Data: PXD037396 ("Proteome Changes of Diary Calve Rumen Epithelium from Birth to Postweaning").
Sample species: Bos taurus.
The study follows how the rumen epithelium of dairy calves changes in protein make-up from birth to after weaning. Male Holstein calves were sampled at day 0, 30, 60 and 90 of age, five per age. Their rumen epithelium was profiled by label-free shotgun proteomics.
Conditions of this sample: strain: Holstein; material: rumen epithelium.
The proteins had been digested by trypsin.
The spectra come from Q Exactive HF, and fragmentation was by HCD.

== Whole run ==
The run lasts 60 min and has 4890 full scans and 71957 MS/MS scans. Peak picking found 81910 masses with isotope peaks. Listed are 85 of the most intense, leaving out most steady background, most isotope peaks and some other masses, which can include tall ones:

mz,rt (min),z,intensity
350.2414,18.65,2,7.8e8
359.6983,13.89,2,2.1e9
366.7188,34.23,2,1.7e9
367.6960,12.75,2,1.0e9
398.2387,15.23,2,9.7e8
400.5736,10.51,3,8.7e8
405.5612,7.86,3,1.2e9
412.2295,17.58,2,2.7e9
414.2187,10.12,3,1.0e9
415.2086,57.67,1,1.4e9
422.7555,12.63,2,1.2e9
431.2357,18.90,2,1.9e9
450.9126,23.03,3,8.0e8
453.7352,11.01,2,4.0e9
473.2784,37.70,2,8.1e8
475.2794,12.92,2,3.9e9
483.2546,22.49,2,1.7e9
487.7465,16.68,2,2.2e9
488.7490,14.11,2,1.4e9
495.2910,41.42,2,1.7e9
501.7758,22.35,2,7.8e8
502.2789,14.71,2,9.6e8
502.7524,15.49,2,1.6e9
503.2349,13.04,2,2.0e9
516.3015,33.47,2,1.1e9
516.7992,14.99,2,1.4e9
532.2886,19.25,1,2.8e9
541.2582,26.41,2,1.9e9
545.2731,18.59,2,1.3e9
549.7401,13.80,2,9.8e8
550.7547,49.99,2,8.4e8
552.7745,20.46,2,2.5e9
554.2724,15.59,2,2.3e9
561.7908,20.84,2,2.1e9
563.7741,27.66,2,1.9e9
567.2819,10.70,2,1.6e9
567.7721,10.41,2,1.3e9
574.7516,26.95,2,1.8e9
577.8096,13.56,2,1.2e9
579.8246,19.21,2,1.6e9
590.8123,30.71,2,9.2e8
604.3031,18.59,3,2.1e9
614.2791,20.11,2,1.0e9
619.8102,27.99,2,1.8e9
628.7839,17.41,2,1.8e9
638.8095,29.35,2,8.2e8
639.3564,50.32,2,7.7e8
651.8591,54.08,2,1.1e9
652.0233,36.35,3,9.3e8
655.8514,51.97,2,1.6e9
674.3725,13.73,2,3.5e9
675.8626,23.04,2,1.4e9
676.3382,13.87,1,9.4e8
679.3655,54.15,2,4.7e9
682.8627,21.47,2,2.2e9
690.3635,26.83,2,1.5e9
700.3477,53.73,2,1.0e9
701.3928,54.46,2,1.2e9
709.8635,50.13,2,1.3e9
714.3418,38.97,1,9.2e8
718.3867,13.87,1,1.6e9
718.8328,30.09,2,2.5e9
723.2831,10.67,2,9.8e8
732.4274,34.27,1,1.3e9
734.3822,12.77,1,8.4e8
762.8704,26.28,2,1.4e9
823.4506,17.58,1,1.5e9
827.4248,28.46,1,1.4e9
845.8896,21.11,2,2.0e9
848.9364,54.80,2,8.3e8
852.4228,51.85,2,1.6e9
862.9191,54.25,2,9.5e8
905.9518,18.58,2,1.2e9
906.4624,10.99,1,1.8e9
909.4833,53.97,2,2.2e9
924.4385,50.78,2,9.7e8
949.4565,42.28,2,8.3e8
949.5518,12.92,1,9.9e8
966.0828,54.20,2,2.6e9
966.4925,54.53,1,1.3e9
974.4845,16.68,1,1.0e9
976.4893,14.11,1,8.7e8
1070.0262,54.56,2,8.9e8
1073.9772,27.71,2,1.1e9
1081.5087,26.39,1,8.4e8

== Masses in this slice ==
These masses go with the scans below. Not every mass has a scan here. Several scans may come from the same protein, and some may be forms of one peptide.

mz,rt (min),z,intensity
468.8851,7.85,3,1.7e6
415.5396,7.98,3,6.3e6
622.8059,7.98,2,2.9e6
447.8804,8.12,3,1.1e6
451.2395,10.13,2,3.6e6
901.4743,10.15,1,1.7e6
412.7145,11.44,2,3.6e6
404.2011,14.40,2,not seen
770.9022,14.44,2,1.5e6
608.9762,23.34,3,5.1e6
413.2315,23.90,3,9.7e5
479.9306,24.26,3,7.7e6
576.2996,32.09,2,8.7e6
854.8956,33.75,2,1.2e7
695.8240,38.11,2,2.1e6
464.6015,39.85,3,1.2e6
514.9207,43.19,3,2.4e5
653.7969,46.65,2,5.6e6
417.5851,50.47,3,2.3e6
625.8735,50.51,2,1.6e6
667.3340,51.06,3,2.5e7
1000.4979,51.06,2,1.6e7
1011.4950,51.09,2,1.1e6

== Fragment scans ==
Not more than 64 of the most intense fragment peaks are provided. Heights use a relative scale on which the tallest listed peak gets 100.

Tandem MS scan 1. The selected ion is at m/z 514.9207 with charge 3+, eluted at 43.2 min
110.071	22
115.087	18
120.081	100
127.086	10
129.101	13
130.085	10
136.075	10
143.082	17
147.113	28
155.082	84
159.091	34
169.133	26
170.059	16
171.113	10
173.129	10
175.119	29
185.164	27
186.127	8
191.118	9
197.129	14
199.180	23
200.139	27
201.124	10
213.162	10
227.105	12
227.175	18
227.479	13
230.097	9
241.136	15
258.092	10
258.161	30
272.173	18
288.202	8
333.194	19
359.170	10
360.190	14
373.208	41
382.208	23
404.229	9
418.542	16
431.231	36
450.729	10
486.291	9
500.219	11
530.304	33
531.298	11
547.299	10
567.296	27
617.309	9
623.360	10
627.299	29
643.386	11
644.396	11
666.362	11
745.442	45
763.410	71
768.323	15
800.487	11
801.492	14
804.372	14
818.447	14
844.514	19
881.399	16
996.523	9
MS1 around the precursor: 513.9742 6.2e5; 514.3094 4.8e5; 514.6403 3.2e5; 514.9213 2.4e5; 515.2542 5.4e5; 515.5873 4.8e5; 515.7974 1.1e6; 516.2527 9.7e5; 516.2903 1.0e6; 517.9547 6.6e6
Fragment ions:
120.081	imm(F)
373.208	y3
627.299	y10^2
147.113	y1
110.071	imm(H)
115.087	a2
143.082	b2
418.542	y10^3
129.101	y1-18
500.219	int(PC(+57.02)EL)
130.085	y1-17
623.360	y5
996.523	y8
486.291	y4
Best hit: AAFPC(+57.02)ELMHLPEK
Match confidence: 0.90
Protein: Epoxide hydrolase 1 (EPHX1, A0A3Q1M9R4)

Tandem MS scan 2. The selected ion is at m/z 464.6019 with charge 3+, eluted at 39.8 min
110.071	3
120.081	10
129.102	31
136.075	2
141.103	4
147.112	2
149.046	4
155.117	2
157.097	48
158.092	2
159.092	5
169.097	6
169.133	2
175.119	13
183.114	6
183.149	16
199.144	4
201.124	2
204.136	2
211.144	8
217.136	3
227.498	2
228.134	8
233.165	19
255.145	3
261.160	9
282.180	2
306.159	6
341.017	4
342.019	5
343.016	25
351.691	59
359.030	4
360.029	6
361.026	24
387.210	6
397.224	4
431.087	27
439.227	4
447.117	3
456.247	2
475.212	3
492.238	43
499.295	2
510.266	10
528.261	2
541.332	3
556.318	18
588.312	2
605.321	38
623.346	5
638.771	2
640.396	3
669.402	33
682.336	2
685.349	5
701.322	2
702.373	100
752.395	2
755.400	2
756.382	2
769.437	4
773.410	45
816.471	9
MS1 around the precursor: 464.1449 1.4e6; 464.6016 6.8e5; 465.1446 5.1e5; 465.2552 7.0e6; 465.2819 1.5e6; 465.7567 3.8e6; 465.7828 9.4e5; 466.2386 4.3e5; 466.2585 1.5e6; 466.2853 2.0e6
Fragment ions:
175.119	y1
510.266	y4
623.346	y5
439.227	y3
769.437	b7
541.332	b5
640.396	b6
136.075	imm(Y)
752.395	y6
158.092	y1-17
Best hit: KLALDVEIATYR
Match confidence: 0.80
Protein: Keratin, type II cytoskeletal 5 (KRT5, Q5XQN5) (or a close relative), if the peptide is right

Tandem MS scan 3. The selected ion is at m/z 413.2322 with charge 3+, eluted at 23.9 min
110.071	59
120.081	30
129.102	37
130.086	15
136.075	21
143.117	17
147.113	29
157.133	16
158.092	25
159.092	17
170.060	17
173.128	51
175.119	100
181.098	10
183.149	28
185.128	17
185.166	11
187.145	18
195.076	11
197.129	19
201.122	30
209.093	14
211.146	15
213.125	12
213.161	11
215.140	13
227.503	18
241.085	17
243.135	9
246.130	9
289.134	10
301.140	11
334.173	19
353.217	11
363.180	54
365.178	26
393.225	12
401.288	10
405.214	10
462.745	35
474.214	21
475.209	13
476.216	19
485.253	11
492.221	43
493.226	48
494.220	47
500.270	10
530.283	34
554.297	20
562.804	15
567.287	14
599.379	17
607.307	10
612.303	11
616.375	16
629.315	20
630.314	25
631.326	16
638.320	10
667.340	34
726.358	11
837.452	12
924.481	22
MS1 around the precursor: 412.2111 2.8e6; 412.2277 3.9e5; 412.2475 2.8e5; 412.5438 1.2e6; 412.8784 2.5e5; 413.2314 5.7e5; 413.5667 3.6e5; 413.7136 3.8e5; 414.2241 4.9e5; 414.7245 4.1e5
Fragment ions:
175.119	y1
110.071	imm(H)
173.128	a2
462.745	y8^2
530.283	y4
667.340	y5
120.081	imm(F)
201.122	b2
158.092	y1-17
924.481	y8
554.297	y10-17^2
334.173	y5^2
562.804	y10^2
837.452	y7
393.225	y3
Best hit: ISLSGIHHFAR
Match confidence: 0.99
Protein: Calsyntenin-1 (CLSTN1, F1MD95)
Probable second peptide in the scan: KLEEELEGMR/3 at m/z 411.88, with y3 363.180, y4 492.221, b4 500.270, b5 629.315

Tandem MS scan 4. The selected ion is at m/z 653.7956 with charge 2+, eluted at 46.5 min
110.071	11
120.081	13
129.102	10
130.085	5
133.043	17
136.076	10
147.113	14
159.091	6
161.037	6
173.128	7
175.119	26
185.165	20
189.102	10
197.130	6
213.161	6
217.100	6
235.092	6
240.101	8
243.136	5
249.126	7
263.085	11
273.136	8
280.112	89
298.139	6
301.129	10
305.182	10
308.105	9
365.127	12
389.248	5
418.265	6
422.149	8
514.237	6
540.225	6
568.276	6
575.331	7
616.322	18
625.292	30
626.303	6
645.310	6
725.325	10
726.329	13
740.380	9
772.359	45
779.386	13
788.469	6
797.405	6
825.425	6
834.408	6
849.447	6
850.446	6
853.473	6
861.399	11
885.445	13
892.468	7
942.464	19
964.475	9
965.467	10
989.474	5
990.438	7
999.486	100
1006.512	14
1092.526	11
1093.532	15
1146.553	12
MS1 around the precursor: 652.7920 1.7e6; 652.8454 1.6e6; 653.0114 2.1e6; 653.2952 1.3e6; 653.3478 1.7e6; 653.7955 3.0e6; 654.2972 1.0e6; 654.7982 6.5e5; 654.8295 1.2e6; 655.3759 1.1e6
Fragment ions:
999.486	y9
280.112	a2
772.359	y6
625.292	y5
175.119	y1
942.464	y8
133.043	a1
120.081	imm(F)
885.445	y7
1146.553	y10
365.127	b3
136.076	imm(Y)
308.105	b2
422.149	b4
568.276	y4
Best hit: C(+57.02)FGGLFGYTER
Match confidence: 0.99
Protein: Epoxide hydrolase 1 (EPHX1, A0A3Q1M9R4)

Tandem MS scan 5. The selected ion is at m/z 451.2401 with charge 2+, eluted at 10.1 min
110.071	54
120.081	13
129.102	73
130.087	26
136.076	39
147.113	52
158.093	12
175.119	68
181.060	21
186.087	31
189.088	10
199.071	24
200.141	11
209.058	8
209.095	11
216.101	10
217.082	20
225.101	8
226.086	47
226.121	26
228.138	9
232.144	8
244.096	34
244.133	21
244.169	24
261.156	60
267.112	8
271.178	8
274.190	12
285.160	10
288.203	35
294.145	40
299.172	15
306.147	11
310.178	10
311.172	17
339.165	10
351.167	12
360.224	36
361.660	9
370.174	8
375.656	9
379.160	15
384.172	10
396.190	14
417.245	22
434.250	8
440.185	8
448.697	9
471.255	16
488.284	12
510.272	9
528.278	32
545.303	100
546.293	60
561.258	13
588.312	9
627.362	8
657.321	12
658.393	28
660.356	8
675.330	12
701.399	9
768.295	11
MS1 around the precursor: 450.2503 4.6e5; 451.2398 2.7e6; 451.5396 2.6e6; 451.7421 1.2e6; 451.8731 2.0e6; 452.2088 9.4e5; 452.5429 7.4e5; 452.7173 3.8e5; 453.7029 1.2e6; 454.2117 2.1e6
Fragment ions:
545.303	y5
129.102	y1-18
261.156	y2
147.113	y1
226.086	b2-18
360.224	y3
244.096	b2
528.278	y5-17
658.393	y6
130.087	y1-17
244.133	y2-17
471.255	y4-17
299.172	int(LGQ)
396.190	b4-18
488.284	y4
216.101	a2
339.165	b3-18
Best hit: ENLGQVNK
Match confidence: 0.99
Protein: Epoxide hydrolase 1 (EPHX1, A0A3Q1M9R4)

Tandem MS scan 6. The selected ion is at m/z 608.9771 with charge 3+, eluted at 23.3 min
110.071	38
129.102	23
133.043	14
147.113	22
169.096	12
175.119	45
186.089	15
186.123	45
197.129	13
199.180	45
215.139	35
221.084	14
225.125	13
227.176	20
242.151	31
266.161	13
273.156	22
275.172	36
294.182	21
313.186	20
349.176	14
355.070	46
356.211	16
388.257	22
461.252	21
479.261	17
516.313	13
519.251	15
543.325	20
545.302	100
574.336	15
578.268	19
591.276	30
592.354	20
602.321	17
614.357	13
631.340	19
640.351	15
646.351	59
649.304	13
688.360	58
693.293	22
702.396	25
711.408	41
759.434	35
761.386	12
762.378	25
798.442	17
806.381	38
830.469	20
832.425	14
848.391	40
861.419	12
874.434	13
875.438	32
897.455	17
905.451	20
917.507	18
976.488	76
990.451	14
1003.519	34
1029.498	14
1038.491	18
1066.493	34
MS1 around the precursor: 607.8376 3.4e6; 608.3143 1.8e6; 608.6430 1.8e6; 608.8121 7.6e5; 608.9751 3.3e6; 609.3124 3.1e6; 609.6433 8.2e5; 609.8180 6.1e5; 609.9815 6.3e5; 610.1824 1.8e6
Fragment ions:
545.302	y5
646.351	y6
175.119	y1
759.434	y7
1066.493	b12
273.156	y5^2
830.469	y8
1038.491	a12
917.507	y9
832.425	y17-17^2
649.304	b7
Best hit: SGGGRSFSTASAITPSVSR
Match confidence: 0.90
Protein: Keratin, type II cytoskeletal 5 (KRT5, Q5XQN5) (or a close relative)

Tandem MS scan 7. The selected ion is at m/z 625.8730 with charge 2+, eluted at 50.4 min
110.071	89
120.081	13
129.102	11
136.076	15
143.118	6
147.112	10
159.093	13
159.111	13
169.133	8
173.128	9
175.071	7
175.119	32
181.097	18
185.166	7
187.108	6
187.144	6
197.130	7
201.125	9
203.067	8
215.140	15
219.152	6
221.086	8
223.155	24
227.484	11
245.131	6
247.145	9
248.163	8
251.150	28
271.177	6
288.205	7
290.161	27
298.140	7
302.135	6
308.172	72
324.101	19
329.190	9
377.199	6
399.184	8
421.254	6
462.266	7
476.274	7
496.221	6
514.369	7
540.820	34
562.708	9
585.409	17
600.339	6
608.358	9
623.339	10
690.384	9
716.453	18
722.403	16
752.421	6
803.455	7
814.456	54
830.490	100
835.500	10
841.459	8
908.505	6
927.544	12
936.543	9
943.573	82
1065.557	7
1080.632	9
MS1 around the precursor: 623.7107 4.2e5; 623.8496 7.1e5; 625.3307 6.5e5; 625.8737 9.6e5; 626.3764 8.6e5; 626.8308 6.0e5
Fragment ions:
830.490	y7
110.071	imm(H)
943.573	y8
308.172	b3
540.820	y9^2
175.119	y1
251.150	int(LH)
290.161	b3-18
223.155	int(LH-28)
716.453	y6
585.409	y5
1080.632	y9
288.205	y2
514.369	y4
421.254	b4
143.118	a2
271.177	y2-17
Best hit: GLHLNMALILR
Match confidence: 0.99
Protein: Epoxide hydrolase 1 (EPHX1, A0A3Q1M9R4)

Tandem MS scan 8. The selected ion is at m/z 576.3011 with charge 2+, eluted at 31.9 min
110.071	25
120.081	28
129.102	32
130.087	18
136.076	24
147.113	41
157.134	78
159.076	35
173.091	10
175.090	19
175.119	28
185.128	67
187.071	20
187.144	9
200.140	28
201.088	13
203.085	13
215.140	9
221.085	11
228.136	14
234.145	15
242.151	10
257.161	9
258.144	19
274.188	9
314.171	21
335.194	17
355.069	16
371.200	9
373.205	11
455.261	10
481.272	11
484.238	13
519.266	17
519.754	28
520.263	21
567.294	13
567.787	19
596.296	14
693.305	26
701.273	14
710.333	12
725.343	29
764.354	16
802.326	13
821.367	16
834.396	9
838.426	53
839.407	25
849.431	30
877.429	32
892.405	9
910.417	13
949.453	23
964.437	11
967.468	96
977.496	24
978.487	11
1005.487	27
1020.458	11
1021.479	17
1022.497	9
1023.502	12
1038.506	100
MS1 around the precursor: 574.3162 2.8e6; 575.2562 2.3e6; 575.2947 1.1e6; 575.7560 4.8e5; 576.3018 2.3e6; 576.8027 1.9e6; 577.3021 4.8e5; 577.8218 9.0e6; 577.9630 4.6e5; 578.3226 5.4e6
Fragment ions:
1038.506	y9
967.468	y8
157.134	a2
185.128	b2
838.426	y7
147.113	y1
877.429	b8
129.102	y1-18
849.431	a8
725.343	y6
519.754	y9^2
1005.487	b9
693.305	b6
977.496	a9
949.453	y8-18
314.171	b3
258.144	y2-17
567.787	p-17^2
130.087	y1-17
1021.479	y9-17
596.296	y5
484.238	y8^2
567.294	p-18^2
201.088	int(AE)
173.091	int(AE-28)
242.151	int(LQ)
257.161	y2-18
Best hit: LAELEDALQK and a sodium ion in place of a proton (+21.982 Da), position not fixed by the fragments
Match confidence: 0.90
Protein: Keratin, type II cytoskeletal 5 (KRT5, Q5XQN5) (or a close relative)

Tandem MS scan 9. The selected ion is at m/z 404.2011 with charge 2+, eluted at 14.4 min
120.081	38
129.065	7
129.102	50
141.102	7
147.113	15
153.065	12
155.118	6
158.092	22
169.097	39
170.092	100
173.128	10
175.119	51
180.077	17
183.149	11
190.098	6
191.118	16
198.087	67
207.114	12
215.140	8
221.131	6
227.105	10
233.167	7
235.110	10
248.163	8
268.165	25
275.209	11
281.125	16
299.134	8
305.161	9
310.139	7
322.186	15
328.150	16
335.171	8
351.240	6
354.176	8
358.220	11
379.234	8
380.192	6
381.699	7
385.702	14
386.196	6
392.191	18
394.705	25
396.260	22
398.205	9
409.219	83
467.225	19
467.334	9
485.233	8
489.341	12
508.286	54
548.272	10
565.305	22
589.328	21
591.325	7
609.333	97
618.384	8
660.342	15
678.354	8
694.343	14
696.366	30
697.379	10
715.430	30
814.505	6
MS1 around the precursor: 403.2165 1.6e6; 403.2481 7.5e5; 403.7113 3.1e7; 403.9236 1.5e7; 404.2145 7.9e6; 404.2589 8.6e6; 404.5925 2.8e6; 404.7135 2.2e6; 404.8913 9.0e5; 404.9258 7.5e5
Fragment ions:
609.333	y5
409.219	y3
508.286	y4
175.119	y1
120.081	imm(F)
696.366	y6
158.092	y1-17
392.191	y3-17
322.186	y2
305.161	y2-17
678.354	y6-18
591.325	y5-18
Best hit: (-17.03)-QSTVSFR
Match confidence: 0.99
Protein: Keratin, type II cytoskeletal 5 (KRT5, Q5XQN5) (or a close relative)

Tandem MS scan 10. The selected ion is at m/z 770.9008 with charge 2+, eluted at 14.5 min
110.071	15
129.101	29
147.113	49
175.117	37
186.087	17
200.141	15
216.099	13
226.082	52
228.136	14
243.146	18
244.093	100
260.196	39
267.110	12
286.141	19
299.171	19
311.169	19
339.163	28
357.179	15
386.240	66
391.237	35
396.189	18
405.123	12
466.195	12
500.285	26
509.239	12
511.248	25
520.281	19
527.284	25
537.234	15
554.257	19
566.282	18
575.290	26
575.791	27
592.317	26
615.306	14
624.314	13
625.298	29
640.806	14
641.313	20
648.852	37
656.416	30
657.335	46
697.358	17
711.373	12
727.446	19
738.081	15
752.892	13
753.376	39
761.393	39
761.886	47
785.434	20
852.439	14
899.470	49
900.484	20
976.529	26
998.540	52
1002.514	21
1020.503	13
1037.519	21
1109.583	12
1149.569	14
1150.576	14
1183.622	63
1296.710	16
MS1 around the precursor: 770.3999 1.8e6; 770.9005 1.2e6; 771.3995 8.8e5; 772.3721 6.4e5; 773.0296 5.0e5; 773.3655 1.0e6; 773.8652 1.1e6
Fragment ions:
244.093	b2
1183.622	y10
226.082	b2-18
998.540	y8
147.113	y1
899.470	y7
761.886	p-17^2
657.335	y5
260.196	y2
761.393	p-18^2
648.852	y11^2
391.237	y3
129.101	y1-18
339.163	b3-18
575.791	b10^2 M+1
575.290	b10^2
592.317	y10^2
1002.514	b9-18
785.434	y6
641.313	b6
299.171	int(LGQ)
520.281	y4
566.282	b10-18^2
243.146	int(NK)
396.189	b4-18
697.358	b12^2
186.087	int(GQ)
1296.710	y11
110.071	imm(H)
200.141	int(NL-28)
357.179	b3
1150.576	b10 M+1
228.136	int(NL)
640.806	b11^2
1149.569	b10
1020.503	b9
216.099	a2
267.110	int(HE)
1109.583	y9-17
Best hit: ENLGQVNKHEMLK as its M+1 isotope
Match confidence: 0.99
Protein: Epoxide hydrolase 1 (EPHX1, A0A3Q1M9R4)

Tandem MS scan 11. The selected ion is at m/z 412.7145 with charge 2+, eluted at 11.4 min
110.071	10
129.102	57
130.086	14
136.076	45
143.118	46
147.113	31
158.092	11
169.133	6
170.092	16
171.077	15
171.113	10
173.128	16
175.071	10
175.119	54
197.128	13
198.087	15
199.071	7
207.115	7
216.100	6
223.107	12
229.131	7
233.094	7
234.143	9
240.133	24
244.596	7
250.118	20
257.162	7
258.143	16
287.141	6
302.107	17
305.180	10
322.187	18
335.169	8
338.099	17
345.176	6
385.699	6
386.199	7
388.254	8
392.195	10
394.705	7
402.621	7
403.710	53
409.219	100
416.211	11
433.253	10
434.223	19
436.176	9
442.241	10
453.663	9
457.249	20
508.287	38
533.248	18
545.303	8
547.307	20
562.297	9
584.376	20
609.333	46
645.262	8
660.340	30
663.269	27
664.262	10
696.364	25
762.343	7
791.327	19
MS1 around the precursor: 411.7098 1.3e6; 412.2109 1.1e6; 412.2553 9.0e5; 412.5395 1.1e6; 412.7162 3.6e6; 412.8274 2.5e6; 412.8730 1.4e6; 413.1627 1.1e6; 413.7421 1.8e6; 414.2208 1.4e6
Compared with scan 9, this peptide measures about 17.03 Da heavier. Recurring here: that scan's y1, y2, y3, y4, y5 and y6.
Fragment ions:
409.219	y3
175.119	y1
403.710	p-18^2
609.333	y5
508.287	y4
696.364	y6
322.187	y2
198.087	b2-18
158.092	y1-17
416.211	b4
392.195	y3-17
199.071	b2-17
216.100	b2
Best hit: QSTVSFR
Match confidence: 0.99
Protein: Keratin, type II cytoskeletal 5 (KRT5, Q5XQN5) (or a close relative)

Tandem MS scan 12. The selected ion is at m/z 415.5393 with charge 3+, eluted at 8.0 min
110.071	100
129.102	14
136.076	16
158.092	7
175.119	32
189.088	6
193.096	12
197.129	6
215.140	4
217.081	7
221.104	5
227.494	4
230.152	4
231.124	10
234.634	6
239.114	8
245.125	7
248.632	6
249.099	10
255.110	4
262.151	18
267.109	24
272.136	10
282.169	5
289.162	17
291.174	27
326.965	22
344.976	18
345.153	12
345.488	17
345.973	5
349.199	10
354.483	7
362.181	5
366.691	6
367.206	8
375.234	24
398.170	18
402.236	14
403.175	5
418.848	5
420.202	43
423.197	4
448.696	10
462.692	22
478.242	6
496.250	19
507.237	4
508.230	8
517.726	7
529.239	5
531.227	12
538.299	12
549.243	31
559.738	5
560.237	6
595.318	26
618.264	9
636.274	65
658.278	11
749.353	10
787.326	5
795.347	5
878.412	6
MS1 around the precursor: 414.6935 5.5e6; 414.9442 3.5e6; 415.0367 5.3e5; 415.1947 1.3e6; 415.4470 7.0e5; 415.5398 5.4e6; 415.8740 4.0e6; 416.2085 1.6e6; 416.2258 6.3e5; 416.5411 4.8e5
Fragment ions:
110.071	imm(H)
636.274	y5
420.202	y3
175.119	y1
549.243	y4
267.109	int(HE)
496.250	b4
289.162	y2
531.227	y4-18
272.136	y2-17
249.099	int(HE-18)
349.199	b3-18
749.353	y6
618.264	y5-18
239.114	int(HE-28)
508.230	y8^2
367.206	b3
217.081	int(SE)
158.092	y1-17
878.412	y7
189.088	int(SE-28)
248.632	b4^2
478.242	b4-18
403.175	y3-17
230.152	b2
Best hit: TKHEISEMNR
Match confidence: 0.99
Protein: Keratin, type II cytoskeletal 5 (KRT5, Q5XQN5) (or a close relative)

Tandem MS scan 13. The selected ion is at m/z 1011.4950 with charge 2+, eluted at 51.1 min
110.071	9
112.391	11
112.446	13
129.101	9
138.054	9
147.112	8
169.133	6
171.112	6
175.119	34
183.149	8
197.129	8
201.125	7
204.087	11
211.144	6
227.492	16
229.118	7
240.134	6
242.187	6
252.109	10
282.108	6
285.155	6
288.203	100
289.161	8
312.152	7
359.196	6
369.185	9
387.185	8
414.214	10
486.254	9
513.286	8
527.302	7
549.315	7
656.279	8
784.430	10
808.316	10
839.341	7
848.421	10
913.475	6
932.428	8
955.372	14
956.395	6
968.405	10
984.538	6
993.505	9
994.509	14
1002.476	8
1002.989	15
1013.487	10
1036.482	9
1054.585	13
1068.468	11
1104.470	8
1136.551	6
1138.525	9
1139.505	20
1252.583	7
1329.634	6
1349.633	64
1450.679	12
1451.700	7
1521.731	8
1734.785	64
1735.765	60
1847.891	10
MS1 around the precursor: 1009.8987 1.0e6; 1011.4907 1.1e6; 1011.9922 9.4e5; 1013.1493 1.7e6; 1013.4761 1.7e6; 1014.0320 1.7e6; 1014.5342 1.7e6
Fragment ions: no ion series assigned
Best hit: no confident match

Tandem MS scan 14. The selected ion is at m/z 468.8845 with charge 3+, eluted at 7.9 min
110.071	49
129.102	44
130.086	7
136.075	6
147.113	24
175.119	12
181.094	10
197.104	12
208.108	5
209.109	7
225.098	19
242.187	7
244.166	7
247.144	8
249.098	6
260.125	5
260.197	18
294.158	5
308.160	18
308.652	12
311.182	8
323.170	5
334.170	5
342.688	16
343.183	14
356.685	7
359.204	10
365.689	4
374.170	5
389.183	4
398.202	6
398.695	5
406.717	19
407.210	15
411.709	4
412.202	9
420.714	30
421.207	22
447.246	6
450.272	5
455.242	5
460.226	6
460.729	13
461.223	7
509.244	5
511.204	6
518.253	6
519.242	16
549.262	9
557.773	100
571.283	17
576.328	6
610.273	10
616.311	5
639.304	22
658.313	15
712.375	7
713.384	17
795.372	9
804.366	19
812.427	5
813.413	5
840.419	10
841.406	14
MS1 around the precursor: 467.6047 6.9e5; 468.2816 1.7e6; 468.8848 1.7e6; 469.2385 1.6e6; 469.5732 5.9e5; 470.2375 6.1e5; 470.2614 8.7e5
Fragment ions:
110.071	imm(H)
571.283	y5
658.313	y6
175.119	y1
359.204	y3
610.273	b6
795.372	y7
511.204	b5
374.170	b7^2
389.183	y7-18^2
Best hit: HAAAC(+57.02)VHSPDSPR
Match confidence: 0.99
Protein: Cadherin EGF LAG seven-pass G-type receptor 1 (CELSR1, F1N6Y9)

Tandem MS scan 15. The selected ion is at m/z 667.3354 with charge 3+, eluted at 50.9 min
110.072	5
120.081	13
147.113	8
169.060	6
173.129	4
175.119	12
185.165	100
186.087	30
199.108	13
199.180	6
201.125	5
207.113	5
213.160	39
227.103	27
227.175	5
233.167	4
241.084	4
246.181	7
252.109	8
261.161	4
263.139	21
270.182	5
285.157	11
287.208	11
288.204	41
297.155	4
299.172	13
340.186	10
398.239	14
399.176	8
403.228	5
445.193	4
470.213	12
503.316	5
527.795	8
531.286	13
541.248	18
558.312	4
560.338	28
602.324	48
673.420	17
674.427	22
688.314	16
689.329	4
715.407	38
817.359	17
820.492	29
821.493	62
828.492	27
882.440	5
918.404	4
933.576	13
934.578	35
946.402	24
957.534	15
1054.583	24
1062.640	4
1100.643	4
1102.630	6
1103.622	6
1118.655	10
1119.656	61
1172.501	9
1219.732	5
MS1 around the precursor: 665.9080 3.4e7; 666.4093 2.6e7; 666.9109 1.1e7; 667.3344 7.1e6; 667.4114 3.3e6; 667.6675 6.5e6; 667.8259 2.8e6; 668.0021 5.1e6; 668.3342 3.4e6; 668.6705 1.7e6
Fragment ions:
602.324	y5
288.204	y2
715.407	y6
828.492	y7
1054.583	y9
946.402	b9
541.248	b6
817.359	b8
688.314	b7
957.534	y8
531.286	y4
120.081	imm(F)
470.213	b5
175.119	y1
340.186	int(PEL)
1172.501	b11
252.109	b3
527.795	y9^2
399.176	b4
110.072	imm(H)
403.228	y3
918.404	a9
Best hit: GGHFAAFEEPELLAQDIR
Match confidence: 0.99
Protein: Epoxide hydrolase 1 (EPHX1, A0A3Q1M9R4)
Probable second peptide in the scan: LVGQIFLGGSIVK/2 at m/z 665.91, with y1 147.113, b2 213.160, y2 246.181, b3 270.182, b4 398.239, y5 503.316, y6 560.338, y7 673.420, y8 820.492, y9 933.576, y11 1118.655

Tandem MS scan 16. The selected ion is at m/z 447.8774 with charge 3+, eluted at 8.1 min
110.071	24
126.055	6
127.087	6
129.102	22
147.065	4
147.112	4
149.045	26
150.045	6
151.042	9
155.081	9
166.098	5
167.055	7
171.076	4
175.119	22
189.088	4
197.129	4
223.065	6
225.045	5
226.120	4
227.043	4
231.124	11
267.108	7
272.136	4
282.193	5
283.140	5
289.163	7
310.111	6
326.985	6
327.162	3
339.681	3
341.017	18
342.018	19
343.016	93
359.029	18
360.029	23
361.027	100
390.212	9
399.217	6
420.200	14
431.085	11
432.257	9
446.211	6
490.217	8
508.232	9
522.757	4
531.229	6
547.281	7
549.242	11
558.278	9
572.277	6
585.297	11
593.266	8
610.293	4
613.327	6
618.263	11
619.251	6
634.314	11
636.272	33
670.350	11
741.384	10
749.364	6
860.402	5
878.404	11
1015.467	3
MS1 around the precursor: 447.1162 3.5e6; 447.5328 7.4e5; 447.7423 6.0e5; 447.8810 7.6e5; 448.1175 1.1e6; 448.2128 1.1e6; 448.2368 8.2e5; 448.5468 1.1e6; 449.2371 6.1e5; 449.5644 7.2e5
Relative to scan 12, this peptide measures about 97.01 Da heavier. Recurring here: scan 12's y1, y2, y3, y4, y5, y6, y7 and y8^2. Moved by the same mass: scan 12's b2 to 327.162 (b3 here), b4 to 593.266 (b5 here).
Fragment ions:
636.272	y5
110.071	imm(H)
175.119	y1
420.200	y3
618.263	y5-18
878.404	y7
549.242	y4
508.232	y8^2
155.081	b3-18^2
593.266	b5
289.163	y2
749.364	y6
619.251	y5-17
446.211	b4-18
572.277	y9^2
531.229	y4-18
860.402	y7-18
171.076	a2
272.136	y2-17
1015.467	y8
327.162	b3
Best hit: N(-17.03)TKHEISEMNR
Match confidence: 0.75
Protein: Keratin, type II cytoskeletal 5 (KRT5, Q5XQN5) (or a close relative), if the peptide is right

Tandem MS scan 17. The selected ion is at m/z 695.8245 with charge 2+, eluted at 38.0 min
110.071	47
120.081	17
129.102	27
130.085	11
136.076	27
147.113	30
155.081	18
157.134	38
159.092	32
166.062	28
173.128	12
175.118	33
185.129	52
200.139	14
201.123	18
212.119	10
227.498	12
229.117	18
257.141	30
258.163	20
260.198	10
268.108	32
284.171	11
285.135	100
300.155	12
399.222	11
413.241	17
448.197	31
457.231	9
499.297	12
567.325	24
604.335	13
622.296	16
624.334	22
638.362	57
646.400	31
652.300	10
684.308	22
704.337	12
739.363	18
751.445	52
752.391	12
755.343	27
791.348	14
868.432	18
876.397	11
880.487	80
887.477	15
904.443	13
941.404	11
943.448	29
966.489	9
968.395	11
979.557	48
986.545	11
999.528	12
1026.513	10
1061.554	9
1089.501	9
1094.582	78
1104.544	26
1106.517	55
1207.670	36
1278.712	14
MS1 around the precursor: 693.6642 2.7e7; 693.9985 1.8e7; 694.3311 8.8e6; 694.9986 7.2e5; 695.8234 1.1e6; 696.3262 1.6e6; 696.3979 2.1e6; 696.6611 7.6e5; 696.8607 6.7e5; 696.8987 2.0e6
Fragment ions:
285.135	b2
1106.517	y9
110.071	imm(H)
448.197	b3
147.113	y1
257.141	a2
943.448	y8
136.076	imm(Y)
129.102	y1-18
624.334	y5
868.432	y7-18
739.363	y6
120.081	imm(F)
622.296	y10^2
968.395	b8
130.085	y1-17
260.198	y2
652.300	b5
1089.501	y9-17
Best hit: FHYGFN(+0.98)SNYLK
Match confidence: 0.95
Protein: Epoxide hydrolase 1 (EPHX1, A0A3Q1M9R4)

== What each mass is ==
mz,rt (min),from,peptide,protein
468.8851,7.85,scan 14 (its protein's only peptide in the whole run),HAAAC(+57.02)VHSPDSPR,CELSR1 (rests on one peptide)
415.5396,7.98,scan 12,TKHEISEMNR,KRT5 (or a close relative)
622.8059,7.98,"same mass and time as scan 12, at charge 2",TKHEISEMNR,KRT5 (or a close relative)
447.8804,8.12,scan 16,N(-17.03)TKHEISEMNR (uncertain),"KRT5 (or a close relative), if the peptide is right"
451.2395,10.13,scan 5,ENLGQVNK,EPHX1
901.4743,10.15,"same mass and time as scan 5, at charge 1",ENLGQVNK,EPHX1
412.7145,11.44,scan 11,QSTVSFR,KRT5 (or a close relative)
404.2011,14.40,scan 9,(-17.03)-QSTVSFR,KRT5 (or a close relative)
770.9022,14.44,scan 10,ENLGQVNKHEMLK as its M+1 isotope,EPHX1
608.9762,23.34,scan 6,SGGGRSFSTASAITPSVSR,KRT5 (or a close relative)
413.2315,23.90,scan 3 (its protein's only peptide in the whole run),ISLSGIHHFAR,CLSTN1 (rests on one peptide)
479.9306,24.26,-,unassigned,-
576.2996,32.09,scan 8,LAELEDALQK with a sodium ion in place of a proton (+21.982 Da); the site is not settled,KRT5 (or a close relative)
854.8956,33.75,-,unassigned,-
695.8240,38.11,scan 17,FHYGFN(+0.98)SNYLK,EPHX1
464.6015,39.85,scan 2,KLALDVEIATYR (uncertain),"KRT5 (or a close relative), if the peptide is right"
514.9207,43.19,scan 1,AAFPC(+57.02)ELMHLPEK,EPHX1
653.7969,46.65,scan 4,C(+57.02)FGGLFGYTER,EPHX1
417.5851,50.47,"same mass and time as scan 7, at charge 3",GLHLNMALILR,EPHX1
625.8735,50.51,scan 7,GLHLNMALILR,EPHX1
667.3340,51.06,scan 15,GGHFAAFEEPELLAQDIR,EPHX1
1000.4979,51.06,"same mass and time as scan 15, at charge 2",GGHFAAFEEPELLAQDIR,EPHX1
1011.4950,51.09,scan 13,unassigned,-

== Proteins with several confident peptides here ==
- Scans 1, 4, 5, 7, 10, 15 and 17: 7 peptides of Epoxide hydrolase 1 (EPHX1, A0A3Q1M9R4). These scans cover residues 140-150, 304-314, 326-336, 434-446, 454-466 and 484-501 of its 510 residues.
- Scans 6, 8, 9, 11 and 12: 4 peptides of Keratin, type II cytoskeletal 5 (KRT5, Q5XQN5). These scans cover residues 4-29, 383-392 and 433-442 of its 601 residues. Scans 2 and 16 may belong here too.